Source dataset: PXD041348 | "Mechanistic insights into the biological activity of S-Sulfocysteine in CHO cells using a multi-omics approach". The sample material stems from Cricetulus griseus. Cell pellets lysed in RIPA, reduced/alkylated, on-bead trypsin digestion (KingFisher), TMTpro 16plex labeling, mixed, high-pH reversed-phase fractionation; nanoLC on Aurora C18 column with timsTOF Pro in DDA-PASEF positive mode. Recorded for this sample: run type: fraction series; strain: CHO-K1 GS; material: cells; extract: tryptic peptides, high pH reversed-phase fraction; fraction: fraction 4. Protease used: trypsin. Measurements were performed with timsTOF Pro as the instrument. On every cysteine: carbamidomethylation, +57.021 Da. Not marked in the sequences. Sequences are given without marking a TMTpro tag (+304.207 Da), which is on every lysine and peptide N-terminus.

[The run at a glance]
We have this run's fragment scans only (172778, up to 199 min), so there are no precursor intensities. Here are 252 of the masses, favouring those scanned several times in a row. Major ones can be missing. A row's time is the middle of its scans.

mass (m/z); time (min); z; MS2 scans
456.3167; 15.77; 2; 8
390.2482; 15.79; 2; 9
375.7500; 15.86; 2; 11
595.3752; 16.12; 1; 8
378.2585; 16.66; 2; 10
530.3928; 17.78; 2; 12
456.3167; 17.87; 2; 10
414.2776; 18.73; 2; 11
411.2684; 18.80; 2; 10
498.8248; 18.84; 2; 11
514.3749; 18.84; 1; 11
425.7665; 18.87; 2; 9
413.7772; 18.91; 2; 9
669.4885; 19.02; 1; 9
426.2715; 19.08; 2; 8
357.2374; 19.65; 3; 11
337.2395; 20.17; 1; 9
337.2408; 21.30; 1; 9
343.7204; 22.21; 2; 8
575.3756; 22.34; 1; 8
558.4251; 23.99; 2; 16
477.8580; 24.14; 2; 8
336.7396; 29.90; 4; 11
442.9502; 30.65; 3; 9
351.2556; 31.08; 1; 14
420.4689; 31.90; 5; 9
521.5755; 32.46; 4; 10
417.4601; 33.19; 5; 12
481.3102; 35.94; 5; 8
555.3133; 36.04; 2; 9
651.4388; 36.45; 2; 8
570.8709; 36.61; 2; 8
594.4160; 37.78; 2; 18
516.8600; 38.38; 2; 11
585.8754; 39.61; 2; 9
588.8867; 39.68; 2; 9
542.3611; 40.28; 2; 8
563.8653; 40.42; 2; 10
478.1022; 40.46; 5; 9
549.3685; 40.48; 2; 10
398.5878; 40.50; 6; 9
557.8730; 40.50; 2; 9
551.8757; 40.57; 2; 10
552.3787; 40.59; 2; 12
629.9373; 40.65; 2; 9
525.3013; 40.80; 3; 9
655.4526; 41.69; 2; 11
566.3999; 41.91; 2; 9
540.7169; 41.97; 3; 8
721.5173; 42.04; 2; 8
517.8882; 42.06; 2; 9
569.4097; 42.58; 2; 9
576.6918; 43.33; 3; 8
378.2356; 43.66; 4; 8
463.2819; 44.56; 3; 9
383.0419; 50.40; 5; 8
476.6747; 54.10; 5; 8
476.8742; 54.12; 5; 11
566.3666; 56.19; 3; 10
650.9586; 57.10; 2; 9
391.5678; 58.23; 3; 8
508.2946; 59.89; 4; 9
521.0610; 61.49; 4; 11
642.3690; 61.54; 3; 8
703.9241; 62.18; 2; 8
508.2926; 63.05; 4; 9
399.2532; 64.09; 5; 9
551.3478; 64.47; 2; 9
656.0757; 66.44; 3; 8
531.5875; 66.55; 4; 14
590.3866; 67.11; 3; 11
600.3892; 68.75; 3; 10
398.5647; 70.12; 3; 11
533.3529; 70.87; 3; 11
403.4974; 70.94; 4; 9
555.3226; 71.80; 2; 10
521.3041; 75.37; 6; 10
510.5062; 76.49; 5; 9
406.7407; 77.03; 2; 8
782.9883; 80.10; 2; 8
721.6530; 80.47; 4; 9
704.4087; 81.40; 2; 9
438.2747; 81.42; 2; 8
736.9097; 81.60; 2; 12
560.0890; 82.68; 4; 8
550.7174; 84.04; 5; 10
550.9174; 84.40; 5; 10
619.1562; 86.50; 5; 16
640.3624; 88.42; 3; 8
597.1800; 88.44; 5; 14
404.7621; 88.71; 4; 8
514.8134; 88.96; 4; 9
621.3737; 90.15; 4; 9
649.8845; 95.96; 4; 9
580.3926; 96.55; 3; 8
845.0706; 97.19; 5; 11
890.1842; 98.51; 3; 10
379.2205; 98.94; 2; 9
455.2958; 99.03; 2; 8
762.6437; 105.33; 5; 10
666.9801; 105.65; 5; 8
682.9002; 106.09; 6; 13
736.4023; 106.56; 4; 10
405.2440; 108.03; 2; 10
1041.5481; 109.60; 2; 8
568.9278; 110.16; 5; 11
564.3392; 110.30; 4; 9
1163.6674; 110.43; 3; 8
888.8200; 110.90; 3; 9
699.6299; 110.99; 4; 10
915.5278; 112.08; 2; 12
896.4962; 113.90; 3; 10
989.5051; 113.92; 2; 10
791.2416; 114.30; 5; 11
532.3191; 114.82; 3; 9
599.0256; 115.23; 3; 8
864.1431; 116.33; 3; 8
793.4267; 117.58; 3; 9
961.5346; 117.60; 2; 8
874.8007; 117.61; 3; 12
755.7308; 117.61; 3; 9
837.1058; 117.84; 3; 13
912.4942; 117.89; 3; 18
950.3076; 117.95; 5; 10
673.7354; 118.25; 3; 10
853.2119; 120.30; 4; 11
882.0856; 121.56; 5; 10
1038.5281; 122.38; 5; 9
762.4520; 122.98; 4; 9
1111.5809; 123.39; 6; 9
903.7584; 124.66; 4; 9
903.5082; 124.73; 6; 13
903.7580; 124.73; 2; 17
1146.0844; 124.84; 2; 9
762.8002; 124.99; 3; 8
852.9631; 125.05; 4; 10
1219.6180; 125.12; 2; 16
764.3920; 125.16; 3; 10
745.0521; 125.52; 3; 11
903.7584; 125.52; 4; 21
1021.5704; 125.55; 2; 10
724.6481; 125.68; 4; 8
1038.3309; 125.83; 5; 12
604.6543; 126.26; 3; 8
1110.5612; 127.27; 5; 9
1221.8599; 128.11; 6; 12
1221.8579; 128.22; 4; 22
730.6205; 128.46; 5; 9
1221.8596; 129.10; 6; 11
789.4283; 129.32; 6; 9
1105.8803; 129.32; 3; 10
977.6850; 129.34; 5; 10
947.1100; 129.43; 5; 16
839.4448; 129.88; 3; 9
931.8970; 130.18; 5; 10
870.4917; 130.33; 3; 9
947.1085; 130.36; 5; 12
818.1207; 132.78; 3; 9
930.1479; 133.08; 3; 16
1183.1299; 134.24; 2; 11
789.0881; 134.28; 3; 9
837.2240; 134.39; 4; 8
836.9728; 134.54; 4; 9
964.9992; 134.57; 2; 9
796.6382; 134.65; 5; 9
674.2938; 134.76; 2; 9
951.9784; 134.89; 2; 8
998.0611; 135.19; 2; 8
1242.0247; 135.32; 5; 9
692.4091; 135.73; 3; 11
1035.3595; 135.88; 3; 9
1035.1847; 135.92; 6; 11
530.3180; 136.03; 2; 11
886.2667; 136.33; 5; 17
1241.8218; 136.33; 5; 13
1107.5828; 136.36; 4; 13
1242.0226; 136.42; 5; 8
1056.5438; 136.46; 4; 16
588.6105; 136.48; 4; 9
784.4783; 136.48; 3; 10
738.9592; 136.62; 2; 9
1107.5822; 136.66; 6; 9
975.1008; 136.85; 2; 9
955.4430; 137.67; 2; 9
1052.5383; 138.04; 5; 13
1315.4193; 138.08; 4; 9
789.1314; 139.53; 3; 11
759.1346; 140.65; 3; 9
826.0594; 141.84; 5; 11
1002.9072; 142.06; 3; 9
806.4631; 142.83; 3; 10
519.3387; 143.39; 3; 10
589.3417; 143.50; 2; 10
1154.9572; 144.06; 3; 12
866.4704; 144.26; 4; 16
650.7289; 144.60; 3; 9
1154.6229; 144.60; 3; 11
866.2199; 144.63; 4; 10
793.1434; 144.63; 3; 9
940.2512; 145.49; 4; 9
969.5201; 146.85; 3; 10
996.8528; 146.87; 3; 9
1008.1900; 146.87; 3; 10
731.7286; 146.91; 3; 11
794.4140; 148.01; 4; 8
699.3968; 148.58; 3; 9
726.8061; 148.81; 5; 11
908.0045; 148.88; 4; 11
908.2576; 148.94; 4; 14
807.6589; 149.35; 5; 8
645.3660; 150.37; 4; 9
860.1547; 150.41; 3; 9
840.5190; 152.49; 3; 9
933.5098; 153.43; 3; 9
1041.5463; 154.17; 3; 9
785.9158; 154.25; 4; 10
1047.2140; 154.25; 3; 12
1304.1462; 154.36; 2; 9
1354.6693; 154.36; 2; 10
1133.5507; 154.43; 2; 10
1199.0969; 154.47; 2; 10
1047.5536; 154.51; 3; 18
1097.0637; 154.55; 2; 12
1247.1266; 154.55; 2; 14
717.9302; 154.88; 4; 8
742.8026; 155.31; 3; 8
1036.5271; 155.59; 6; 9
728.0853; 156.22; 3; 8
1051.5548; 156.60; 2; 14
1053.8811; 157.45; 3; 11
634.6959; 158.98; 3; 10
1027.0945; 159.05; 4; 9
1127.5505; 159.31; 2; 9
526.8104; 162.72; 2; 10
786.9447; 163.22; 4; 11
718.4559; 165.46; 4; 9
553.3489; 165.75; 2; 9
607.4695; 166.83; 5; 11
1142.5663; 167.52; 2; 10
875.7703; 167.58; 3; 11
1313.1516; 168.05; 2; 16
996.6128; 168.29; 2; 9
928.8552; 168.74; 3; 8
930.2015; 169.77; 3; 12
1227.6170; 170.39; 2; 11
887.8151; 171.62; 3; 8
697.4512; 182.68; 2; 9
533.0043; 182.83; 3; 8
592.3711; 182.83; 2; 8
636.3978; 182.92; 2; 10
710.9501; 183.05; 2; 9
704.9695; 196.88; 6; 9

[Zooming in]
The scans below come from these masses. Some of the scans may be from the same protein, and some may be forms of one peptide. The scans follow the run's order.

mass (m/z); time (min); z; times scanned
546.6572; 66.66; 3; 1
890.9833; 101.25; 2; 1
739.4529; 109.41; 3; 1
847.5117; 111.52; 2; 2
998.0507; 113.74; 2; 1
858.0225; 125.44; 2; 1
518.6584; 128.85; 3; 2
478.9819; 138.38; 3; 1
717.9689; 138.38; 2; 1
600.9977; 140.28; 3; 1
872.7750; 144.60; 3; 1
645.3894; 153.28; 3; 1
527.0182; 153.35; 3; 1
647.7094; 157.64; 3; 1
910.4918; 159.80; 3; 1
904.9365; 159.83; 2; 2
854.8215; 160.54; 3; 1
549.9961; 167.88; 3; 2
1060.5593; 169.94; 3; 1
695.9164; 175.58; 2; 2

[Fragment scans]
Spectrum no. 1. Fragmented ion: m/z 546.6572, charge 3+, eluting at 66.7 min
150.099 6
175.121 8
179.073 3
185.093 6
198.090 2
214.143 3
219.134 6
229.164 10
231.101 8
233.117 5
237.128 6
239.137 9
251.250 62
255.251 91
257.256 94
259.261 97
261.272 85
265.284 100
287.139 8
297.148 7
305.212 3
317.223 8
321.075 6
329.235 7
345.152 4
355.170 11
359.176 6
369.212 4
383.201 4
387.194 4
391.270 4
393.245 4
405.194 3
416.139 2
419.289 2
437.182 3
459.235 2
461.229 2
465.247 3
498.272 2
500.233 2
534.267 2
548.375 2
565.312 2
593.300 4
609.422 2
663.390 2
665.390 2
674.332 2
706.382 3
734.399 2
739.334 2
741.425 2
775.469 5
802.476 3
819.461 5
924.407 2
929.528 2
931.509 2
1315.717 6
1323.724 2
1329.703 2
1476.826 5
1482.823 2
Explained peaks:
ion	m/z
y1	175.121
y3	387.194
b1	465.247
b2	593.300
b3	706.382
b4	819.461
y3-H2O++	185.093
y4-NH3	802.476
a2	565.312
tag ion	305.212
Ranking:
* CQLIKPDR (confidence 0.90)

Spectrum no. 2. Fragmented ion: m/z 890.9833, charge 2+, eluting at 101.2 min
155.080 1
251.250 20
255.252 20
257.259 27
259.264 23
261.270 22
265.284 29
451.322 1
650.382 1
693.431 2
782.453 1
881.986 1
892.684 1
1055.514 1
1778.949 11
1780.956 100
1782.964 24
Explained peaks:
ion	m/z
y1	451.322
b3	650.382
b7	1055.514
prec-H2O++	881.986
prec	1780.956
Ranking:
* TMLCSASQFK (confidence 0.90)

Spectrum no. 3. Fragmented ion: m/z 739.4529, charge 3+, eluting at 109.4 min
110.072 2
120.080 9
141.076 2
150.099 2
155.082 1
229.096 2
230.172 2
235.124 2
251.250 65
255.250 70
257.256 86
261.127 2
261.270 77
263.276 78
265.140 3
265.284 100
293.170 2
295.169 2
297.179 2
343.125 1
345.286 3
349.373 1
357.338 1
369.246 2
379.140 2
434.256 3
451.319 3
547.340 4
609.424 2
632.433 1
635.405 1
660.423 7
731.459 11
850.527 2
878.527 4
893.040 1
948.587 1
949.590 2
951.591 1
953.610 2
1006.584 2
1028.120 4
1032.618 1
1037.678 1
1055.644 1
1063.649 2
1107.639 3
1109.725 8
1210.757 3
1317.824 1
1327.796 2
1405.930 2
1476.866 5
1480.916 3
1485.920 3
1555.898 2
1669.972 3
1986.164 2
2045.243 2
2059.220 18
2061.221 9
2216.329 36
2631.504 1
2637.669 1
Explained peaks:
ion	m/z
y1	451.319
y4	1109.725
y5	1210.757
b1	434.256
b2	547.340
b3	660.423
b4	731.459
b5	878.527
b6	1006.584
b7	1107.639
a3	632.433
prec	2216.329
imm F	120.080
Ranking:
* ELLAFQTPEKK (confidence 0.90)

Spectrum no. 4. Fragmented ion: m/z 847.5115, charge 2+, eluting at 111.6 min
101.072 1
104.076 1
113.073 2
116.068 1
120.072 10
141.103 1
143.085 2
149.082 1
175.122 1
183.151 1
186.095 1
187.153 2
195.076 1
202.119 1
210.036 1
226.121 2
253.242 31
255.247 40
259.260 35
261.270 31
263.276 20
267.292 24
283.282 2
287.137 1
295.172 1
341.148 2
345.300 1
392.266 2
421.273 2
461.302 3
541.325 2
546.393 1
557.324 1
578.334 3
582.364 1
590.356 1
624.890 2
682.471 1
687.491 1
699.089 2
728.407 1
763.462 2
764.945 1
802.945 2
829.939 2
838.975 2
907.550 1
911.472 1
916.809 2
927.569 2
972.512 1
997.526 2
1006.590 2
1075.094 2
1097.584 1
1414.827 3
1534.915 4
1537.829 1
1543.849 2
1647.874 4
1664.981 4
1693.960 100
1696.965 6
Explained peaks: no ion series assigned
Ranking: unknown

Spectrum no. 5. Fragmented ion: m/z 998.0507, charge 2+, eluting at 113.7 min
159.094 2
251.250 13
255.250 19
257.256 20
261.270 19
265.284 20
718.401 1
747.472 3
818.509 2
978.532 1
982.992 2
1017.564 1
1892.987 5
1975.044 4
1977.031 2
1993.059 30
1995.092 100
Explained peaks:
ion	m/z
y4	747.472
y5	818.509
y6	978.532
b4	718.401
b6	1017.564
prec	1995.092
imm W	159.094
Ranking:
* DGQLWLCAPQAK (confidence 0.90)

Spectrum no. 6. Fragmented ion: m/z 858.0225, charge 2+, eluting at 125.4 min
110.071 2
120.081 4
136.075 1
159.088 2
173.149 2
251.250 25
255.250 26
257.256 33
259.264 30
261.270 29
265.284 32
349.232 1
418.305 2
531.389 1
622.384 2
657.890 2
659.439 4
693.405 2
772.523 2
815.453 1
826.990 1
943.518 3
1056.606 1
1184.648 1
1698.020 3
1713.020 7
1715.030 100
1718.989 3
Explained peaks:
ion	m/z
y3	622.384
y6	943.518
y7	1056.606
y8	1184.648
b1	418.305
b2	531.389
b3	659.439
b4	772.523
prec	1715.030
imm F	120.081
Ranking:
* LLQISSFNGK (confidence 0.90)

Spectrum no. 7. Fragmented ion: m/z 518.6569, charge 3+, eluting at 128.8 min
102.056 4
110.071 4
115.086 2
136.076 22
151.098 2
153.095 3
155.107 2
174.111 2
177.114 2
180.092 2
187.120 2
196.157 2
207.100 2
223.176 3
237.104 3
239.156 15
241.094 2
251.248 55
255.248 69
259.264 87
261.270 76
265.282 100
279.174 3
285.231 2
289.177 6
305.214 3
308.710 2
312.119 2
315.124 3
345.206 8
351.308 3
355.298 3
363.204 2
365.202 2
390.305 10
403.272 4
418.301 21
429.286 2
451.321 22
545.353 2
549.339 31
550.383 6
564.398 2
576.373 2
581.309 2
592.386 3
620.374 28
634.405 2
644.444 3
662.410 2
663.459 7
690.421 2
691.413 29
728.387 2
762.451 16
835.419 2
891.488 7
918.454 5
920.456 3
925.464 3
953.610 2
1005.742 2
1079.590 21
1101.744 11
Explained peaks:
ion	m/z
y1	451.321
y2	550.383
b1	418.301
b2	549.339
b3	620.374
b4	691.413
b5	762.451
b6	891.488
a1	390.305
a3	592.386
imm E	102.056
tag ion	305.214
Ranking:
* LMAAAELVK (confidence 0.99)

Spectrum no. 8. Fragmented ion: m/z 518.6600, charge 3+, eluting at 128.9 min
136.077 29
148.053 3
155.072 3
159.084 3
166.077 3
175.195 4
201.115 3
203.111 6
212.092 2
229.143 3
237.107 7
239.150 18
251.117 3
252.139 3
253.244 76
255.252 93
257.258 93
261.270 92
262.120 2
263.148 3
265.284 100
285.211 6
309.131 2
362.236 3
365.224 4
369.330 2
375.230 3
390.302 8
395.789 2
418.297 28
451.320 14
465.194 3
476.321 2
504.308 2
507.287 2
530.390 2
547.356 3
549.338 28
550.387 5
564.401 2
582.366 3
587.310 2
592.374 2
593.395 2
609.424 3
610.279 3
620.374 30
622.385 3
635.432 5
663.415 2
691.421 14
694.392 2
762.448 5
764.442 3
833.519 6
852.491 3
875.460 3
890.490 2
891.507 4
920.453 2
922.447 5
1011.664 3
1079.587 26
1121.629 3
Same precursor as scan 7 and at about the same time. Shared peaks include that scan's b1, b2, b3, b5, y1 and y2.
Explained peaks:
ion	m/z
y1	451.320
y2	550.387
b1	418.297
b2	549.338
b3	620.374
b5	762.448
a1	390.302
a3	592.374
Ranking:
* LMAAAELVK (confidence 0.99)

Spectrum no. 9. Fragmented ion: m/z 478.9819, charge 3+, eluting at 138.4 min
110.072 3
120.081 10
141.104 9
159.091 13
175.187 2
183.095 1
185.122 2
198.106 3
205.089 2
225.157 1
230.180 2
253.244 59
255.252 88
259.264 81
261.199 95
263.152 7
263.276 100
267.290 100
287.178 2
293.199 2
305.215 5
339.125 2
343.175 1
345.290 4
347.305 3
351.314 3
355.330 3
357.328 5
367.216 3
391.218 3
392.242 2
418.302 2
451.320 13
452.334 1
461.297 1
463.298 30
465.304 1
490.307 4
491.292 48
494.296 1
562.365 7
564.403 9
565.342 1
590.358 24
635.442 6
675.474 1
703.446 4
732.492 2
Explained peaks:
ion	m/z
y1	451.320
y2	564.403
y3	635.442
y4	732.492
b1	491.292
b2	590.358
b3	703.446
a1	463.298
a2	562.365
imm W	159.091
tag ion	305.215
Ranking:
* WVIPALK (confidence 0.99)

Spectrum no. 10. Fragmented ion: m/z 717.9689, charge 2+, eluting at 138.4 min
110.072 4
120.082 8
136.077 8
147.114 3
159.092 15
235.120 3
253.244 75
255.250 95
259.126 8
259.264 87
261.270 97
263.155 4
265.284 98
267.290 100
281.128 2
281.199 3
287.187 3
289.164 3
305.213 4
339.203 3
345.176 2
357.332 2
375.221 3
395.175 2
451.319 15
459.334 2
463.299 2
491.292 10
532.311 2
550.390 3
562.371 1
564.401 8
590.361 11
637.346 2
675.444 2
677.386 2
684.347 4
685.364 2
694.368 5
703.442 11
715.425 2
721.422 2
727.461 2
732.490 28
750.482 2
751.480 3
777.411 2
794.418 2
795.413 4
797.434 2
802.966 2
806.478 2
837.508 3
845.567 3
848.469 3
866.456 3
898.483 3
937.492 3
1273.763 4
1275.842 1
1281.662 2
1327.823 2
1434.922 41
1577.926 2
Same neutral mass as scan 9, in a different charge state and at about the same time. Shared peaks include scan 9's b1, b2, b3, y1, y2 and y4.
Explained peaks:
ion	m/z
y1	451.319
y2	564.401
y4	732.490
y5	845.567
b1	491.292
b2	590.361
b3	703.442
a1	463.299
a2	562.371
a3	675.444
prec	1434.922
imm W	159.092
tag ion	305.213
Ranking:
* WVIPALK (confidence 0.90)

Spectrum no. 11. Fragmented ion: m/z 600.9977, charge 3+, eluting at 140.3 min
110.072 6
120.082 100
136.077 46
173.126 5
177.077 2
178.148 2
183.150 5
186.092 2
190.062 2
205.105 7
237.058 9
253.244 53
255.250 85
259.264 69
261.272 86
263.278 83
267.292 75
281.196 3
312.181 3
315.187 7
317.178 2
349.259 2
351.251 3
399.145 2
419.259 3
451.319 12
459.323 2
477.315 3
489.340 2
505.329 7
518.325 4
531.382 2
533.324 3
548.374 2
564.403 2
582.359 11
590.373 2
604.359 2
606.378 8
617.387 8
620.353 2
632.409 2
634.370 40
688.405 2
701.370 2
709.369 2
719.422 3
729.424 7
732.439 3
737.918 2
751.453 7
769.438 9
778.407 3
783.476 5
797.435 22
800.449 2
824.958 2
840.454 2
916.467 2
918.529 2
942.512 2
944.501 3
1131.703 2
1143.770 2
Explained peaks:
ion	m/z
y1	451.319
y2	582.359
y3	729.424
b2	505.329
b3	634.370
b4	797.435
b5	944.501
y4-NH3	840.454
a3	606.378
a4	769.438
imm F	120.082
imm Y	136.077
Ranking:
* SLEYFQFMK (confidence 0.99)

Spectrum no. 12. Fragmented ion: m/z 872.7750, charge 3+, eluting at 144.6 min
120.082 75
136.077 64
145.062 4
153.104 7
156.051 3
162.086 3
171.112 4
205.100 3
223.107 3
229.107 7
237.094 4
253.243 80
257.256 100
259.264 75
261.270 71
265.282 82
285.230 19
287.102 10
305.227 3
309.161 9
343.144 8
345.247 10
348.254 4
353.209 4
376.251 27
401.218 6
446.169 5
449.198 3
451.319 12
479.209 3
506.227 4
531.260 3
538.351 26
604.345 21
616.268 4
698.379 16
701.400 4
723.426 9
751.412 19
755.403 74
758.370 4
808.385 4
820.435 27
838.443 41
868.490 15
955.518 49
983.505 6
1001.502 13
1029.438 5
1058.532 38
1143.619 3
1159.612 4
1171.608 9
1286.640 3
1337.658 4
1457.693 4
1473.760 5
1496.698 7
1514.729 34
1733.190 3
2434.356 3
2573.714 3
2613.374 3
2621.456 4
Explained peaks:
ion	m/z
y1	451.319
y2	538.351
y3	698.379
y4	755.403
y5	868.490
y6	955.518
y8	1159.612
b1	376.251
b3	604.345
b4	751.412
b5	838.443
b6	1001.502
b7	1058.532
b8	1171.608
b9	1286.640
b11	1457.693
b12	1514.729
b5-H2O	820.435
b6-H2O	983.505
b12-H2O	1496.698
a1	348.254
a8	1143.619
internal-GI	171.112
imm F	120.082
imm Y	136.077
Ranking:
* APMFSYGIDGNGFSLGCSK (confidence 0.99)

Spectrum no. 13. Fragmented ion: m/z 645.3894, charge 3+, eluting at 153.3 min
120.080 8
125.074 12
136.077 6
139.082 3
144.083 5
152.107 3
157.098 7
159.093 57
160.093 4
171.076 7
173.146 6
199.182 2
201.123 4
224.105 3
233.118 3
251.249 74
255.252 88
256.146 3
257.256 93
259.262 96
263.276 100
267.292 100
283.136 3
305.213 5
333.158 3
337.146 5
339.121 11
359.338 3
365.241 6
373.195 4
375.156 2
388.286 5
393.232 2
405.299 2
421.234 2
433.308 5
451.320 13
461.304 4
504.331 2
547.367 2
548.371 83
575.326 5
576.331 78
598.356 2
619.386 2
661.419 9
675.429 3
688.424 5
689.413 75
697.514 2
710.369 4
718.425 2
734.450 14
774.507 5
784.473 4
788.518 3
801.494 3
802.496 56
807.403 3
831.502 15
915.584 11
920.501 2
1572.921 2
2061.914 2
Explained peaks:
ion	m/z
y1	451.320
y2	548.371
y3	734.450
y4	831.502
y11	1572.921
b2	461.304
b3	576.331
b4	689.413
b5	802.496
b6	915.584
a2	433.308
a4	661.419
a5	774.507
imm W	159.093
tag ion	305.213
Ranking:
* GVDILLTSPWPK (confidence 0.99)

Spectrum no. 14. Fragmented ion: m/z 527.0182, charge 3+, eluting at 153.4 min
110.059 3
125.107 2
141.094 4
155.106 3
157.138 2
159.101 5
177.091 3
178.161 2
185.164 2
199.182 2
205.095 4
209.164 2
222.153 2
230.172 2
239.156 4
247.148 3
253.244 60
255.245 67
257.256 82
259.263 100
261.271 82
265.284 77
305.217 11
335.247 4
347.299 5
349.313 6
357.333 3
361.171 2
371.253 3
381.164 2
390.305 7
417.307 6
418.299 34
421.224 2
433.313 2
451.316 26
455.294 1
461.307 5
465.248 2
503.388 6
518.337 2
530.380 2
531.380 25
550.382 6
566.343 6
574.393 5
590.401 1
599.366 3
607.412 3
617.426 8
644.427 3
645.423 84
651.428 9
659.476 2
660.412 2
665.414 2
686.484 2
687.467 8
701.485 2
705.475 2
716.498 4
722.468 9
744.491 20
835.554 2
Explained peaks:
ion	m/z
y1	451.316
y2	550.382
y3	651.428
y4	722.468
y5	835.554
b1	418.299
b2	531.380
b3	645.423
b4	744.491
a1	390.305
a2	503.388
a3	617.426
a4	716.498
Ranking:
* LLNVLATVK (confidence 0.99)

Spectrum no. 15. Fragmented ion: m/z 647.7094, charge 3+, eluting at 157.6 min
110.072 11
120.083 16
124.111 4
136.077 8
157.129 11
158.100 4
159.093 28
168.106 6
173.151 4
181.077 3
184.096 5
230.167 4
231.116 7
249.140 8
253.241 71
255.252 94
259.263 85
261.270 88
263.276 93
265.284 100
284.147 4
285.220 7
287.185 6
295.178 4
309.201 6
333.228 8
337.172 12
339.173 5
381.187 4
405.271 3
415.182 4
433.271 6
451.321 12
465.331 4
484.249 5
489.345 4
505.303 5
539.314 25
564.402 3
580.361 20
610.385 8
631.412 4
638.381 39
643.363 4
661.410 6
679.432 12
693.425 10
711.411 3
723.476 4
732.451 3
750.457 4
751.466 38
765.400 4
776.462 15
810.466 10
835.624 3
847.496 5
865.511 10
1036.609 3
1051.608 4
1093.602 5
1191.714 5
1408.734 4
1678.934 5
Explained peaks:
ion	m/z
y1	451.321
y2	580.361
y3	679.432
y4	810.466
y6	1093.602
b2	539.314
b3	638.381
b4	751.466
y8-H2O++	643.363
a3	610.385
a4	723.476
internal-PWM	415.182
imm F	120.083
imm W	159.093
Ranking:
* SFVLPPWMVEK (confidence 0.99)

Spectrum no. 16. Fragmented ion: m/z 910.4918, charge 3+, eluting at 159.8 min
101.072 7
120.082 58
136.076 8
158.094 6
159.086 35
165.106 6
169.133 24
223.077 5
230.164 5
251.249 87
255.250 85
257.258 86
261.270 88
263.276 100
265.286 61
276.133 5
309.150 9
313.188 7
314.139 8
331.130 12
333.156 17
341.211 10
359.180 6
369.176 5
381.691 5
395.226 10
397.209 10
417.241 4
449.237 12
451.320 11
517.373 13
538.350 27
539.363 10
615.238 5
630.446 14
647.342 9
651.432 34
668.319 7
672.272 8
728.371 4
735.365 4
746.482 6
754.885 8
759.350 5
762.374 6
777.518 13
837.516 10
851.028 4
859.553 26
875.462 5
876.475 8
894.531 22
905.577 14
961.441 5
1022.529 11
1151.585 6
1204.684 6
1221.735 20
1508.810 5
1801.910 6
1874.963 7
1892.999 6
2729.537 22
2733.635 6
Explained peaks:
ion	m/z
y1	451.320
y2	538.350
y3	651.432
y4	837.516
y5	894.531
y10++	754.885
b2	517.373
b3	630.446
b4	777.518
b5	905.577
b8	1221.735
b14	1892.999
b8-NH3	1204.684
b14-H2O	1874.963
imm Q	101.072
imm F	120.082
Ranking:
* VLLFQTQSPEEMQGWISK (confidence 0.99)

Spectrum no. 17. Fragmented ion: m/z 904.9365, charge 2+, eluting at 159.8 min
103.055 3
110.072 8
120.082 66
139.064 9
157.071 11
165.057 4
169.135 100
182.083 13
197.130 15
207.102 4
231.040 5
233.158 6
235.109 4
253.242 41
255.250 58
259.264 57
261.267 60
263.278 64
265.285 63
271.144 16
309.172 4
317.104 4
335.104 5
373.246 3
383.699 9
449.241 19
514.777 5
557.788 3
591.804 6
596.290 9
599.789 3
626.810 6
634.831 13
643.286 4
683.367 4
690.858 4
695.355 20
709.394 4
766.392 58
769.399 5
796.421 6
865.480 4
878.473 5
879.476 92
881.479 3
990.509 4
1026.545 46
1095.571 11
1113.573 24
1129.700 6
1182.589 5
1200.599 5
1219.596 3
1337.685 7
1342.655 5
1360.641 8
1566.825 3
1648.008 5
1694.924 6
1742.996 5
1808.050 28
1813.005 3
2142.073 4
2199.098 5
Explained peaks:
ion	m/z
y1	182.083
y4	449.241
b2	596.290
b3	695.355
b4	766.392
b5	879.476
b6	1026.545
b7	1113.573
b8	1200.599
b9	1360.641
y2-H2O	235.109
b7-H2O	1095.571
b8-H2O	1182.589
internal-SSC	335.104
imm F	120.082
Ranking:
* CMVALFSSCPVAY (confidence 0.99)

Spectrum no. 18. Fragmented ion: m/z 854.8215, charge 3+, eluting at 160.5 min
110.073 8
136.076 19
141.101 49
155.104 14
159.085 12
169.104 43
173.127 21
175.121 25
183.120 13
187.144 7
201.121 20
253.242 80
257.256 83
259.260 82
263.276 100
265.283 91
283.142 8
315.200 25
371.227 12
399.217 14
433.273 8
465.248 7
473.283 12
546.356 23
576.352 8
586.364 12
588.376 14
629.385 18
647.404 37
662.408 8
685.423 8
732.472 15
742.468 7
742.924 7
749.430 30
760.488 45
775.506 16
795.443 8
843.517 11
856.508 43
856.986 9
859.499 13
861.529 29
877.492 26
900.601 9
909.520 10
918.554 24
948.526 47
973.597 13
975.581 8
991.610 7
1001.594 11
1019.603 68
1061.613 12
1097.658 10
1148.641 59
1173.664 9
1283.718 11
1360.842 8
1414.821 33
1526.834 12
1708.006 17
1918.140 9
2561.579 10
Explained peaks:
ion	m/z
y1	175.121
y4	473.283
y5	586.364
y6	749.430
y7	877.492
y8	948.526
y9	1061.613
y10	1148.641
b1	433.273
b2	546.356
b3	647.404
b4	760.488
b5	861.529
b6	918.554
b7	1019.603
b11	1414.821
y14-NH3	1526.834
b5-H2O	843.517
b7-H2O	1001.594
b10-H2O	1283.718
a7	991.610
internal-PAN	283.142
imm Y	136.076
Ranking:
* QITITGTPANISLAQYLINAR (confidence 0.99)

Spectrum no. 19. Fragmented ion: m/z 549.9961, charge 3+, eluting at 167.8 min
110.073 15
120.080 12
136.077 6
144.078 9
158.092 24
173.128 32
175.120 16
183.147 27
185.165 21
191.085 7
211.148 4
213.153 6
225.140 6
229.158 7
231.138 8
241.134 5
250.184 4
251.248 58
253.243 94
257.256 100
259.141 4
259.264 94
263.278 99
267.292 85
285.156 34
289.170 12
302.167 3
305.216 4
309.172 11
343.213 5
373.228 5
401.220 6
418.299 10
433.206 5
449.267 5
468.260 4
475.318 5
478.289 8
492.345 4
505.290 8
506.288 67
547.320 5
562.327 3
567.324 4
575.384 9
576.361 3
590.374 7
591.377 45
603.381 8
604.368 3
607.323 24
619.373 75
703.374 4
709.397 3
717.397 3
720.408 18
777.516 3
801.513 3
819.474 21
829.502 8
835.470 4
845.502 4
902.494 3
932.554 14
Explained peaks:
ion	m/z
y1	175.120
y5	607.323
y6	720.408
y7	819.474
y8	932.554
b2	449.267
b3	506.288
b4	619.373
b6	829.502
y1-NH3	158.092
y2-NH3	259.141
y6-NH3	703.374
a3	478.289
a4	591.377
a6	801.513
tag ion	305.216
Ranking:
* SGGLPLVLSMLTR (confidence 0.99)

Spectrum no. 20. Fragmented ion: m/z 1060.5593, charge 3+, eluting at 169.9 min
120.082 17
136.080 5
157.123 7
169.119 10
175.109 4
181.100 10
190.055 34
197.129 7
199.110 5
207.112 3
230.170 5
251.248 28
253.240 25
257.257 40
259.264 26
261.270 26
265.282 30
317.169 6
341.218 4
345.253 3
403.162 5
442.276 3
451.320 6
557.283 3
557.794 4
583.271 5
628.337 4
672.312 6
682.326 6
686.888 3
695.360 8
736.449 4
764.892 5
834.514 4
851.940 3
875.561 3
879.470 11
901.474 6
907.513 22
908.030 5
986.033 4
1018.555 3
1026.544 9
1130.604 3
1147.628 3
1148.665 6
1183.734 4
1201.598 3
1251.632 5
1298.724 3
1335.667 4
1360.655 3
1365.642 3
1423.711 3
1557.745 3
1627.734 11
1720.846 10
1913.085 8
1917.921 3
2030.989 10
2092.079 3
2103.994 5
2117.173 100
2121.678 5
Relative to scan 17, this peptide measures about 1370.80 Da heavier. Recurring here: that scan's b3, b5, b6 and b9.
Explained peaks:
ion	m/z
y1	451.320
y4	736.449
y6	907.513
y8	1148.665
b3	695.360
b5	879.470
b6	1026.544
b9	1360.655
y7-NH3	1018.555
y10-NH3++	686.888
imm F	120.082
Ranking:
* CMVALFSSCPVAYQILQGNGDLK (confidence 0.90)

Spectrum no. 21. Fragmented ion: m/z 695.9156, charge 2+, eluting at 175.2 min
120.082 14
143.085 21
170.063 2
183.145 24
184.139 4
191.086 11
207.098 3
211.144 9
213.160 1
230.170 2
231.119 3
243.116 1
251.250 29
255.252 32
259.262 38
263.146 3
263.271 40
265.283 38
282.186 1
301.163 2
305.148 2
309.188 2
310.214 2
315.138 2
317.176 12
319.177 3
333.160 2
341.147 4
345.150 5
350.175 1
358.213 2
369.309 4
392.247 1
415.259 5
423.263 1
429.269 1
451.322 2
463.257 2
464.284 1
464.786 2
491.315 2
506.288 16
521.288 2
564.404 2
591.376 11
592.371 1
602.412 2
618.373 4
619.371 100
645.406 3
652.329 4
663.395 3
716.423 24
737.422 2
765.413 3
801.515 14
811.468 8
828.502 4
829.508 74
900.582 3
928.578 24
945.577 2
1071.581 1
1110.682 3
Against scan 19, the neutral mass is about 257.15 Da lighter. Shared peaks include scan 19's b3, b4 and b6. Moved by the same mass: that scan's y5 to 350.175 (y3 here), y6 to 463.257 (y4 here).
Explained peaks:
ion	m/z
y3	350.175
y4	463.257
b1	392.247
b3	506.288
b4	619.371
b5	716.423
b6	829.508
b7	928.578
b9-H2O	1110.682
a4	591.376
a6	801.515
a7	900.582
internal-PLV	310.214
Ranking:
* SGGLPLVLSML (confidence 0.99)

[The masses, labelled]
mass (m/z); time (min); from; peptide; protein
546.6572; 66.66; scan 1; CQLIKPDR; Zdhhc20
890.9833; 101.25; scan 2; TMLCSASQFK; Polycystin-2-like protein 1 (G3HZA1)
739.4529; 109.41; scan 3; ELLAFQTPEKK; Usp9x
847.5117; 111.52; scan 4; unknown; -
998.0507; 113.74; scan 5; DGQLWLCAPQAK; Usp9x
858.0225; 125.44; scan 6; LLQISSFNGK; Usp9x
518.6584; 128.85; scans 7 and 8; LMAAAELVK; Polycystin-2-like protein 1 (G3HZA1)
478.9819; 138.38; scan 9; WVIPALK; Usp9x
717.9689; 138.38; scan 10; WVIPALK; Usp9x
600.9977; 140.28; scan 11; SLEYFQFMK; Usp9x
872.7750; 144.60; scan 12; APMFSYGIDGNGFSLGCSK; Zdhhc20
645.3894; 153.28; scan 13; GVDILLTSPWPK; Polycystin-2-like protein 1 (G3HZA1)
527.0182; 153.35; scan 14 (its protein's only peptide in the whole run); LLNVLATVK; Glycosaminoglycan xylosylkinase-like protein (A0A061I128) (rests on one peptide)
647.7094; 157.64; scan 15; SFVLPPWMVEK; Deoxynucleotidyltransferase terminal-interacting protein 1 (G3HLU0)
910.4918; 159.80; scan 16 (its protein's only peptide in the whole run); VLLFQTQSPEEMQGWISK; Psd3 (rests on one peptide)
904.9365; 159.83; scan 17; CMVALFSSCPVAY; Usp9x
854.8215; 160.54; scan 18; QITITGTPANISLAQYLINAR; Pcbp3
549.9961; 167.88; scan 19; SGGLPLVLSMLTR; Usp9x
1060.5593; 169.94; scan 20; CMVALFSSCPVAYQILQGNGDLK; Usp9x
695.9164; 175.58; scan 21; SGGLPLVLSML; Usp9x

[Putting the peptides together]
- Scans 1 and 12: 2 peptides of Palmitoyltransferase (Zdhhc20, A0A8C2M959). These scans cover residues 140-147 and 256-274 of its 374 residues.
- Scans 2, 7, 8 and 13: 3 peptides of Polycystin-2-like protein 1 (I79_016397, G3HZA1). These scans cover residues 849-870 and 959-967 of its 1248 residues.
- Scans 3, 5, 6, 9, 10, 11, 17, 19, 20 and 21: 9 peptides of ubiquitinyl hydrolase 1 (Usp9x, A0A8C2MVQ0). These scans cover residues 342-351, 565-571, 672-683, 1125-1137, 1441-1451, 2010-2018 and 2394-2416 of its 2558 residues.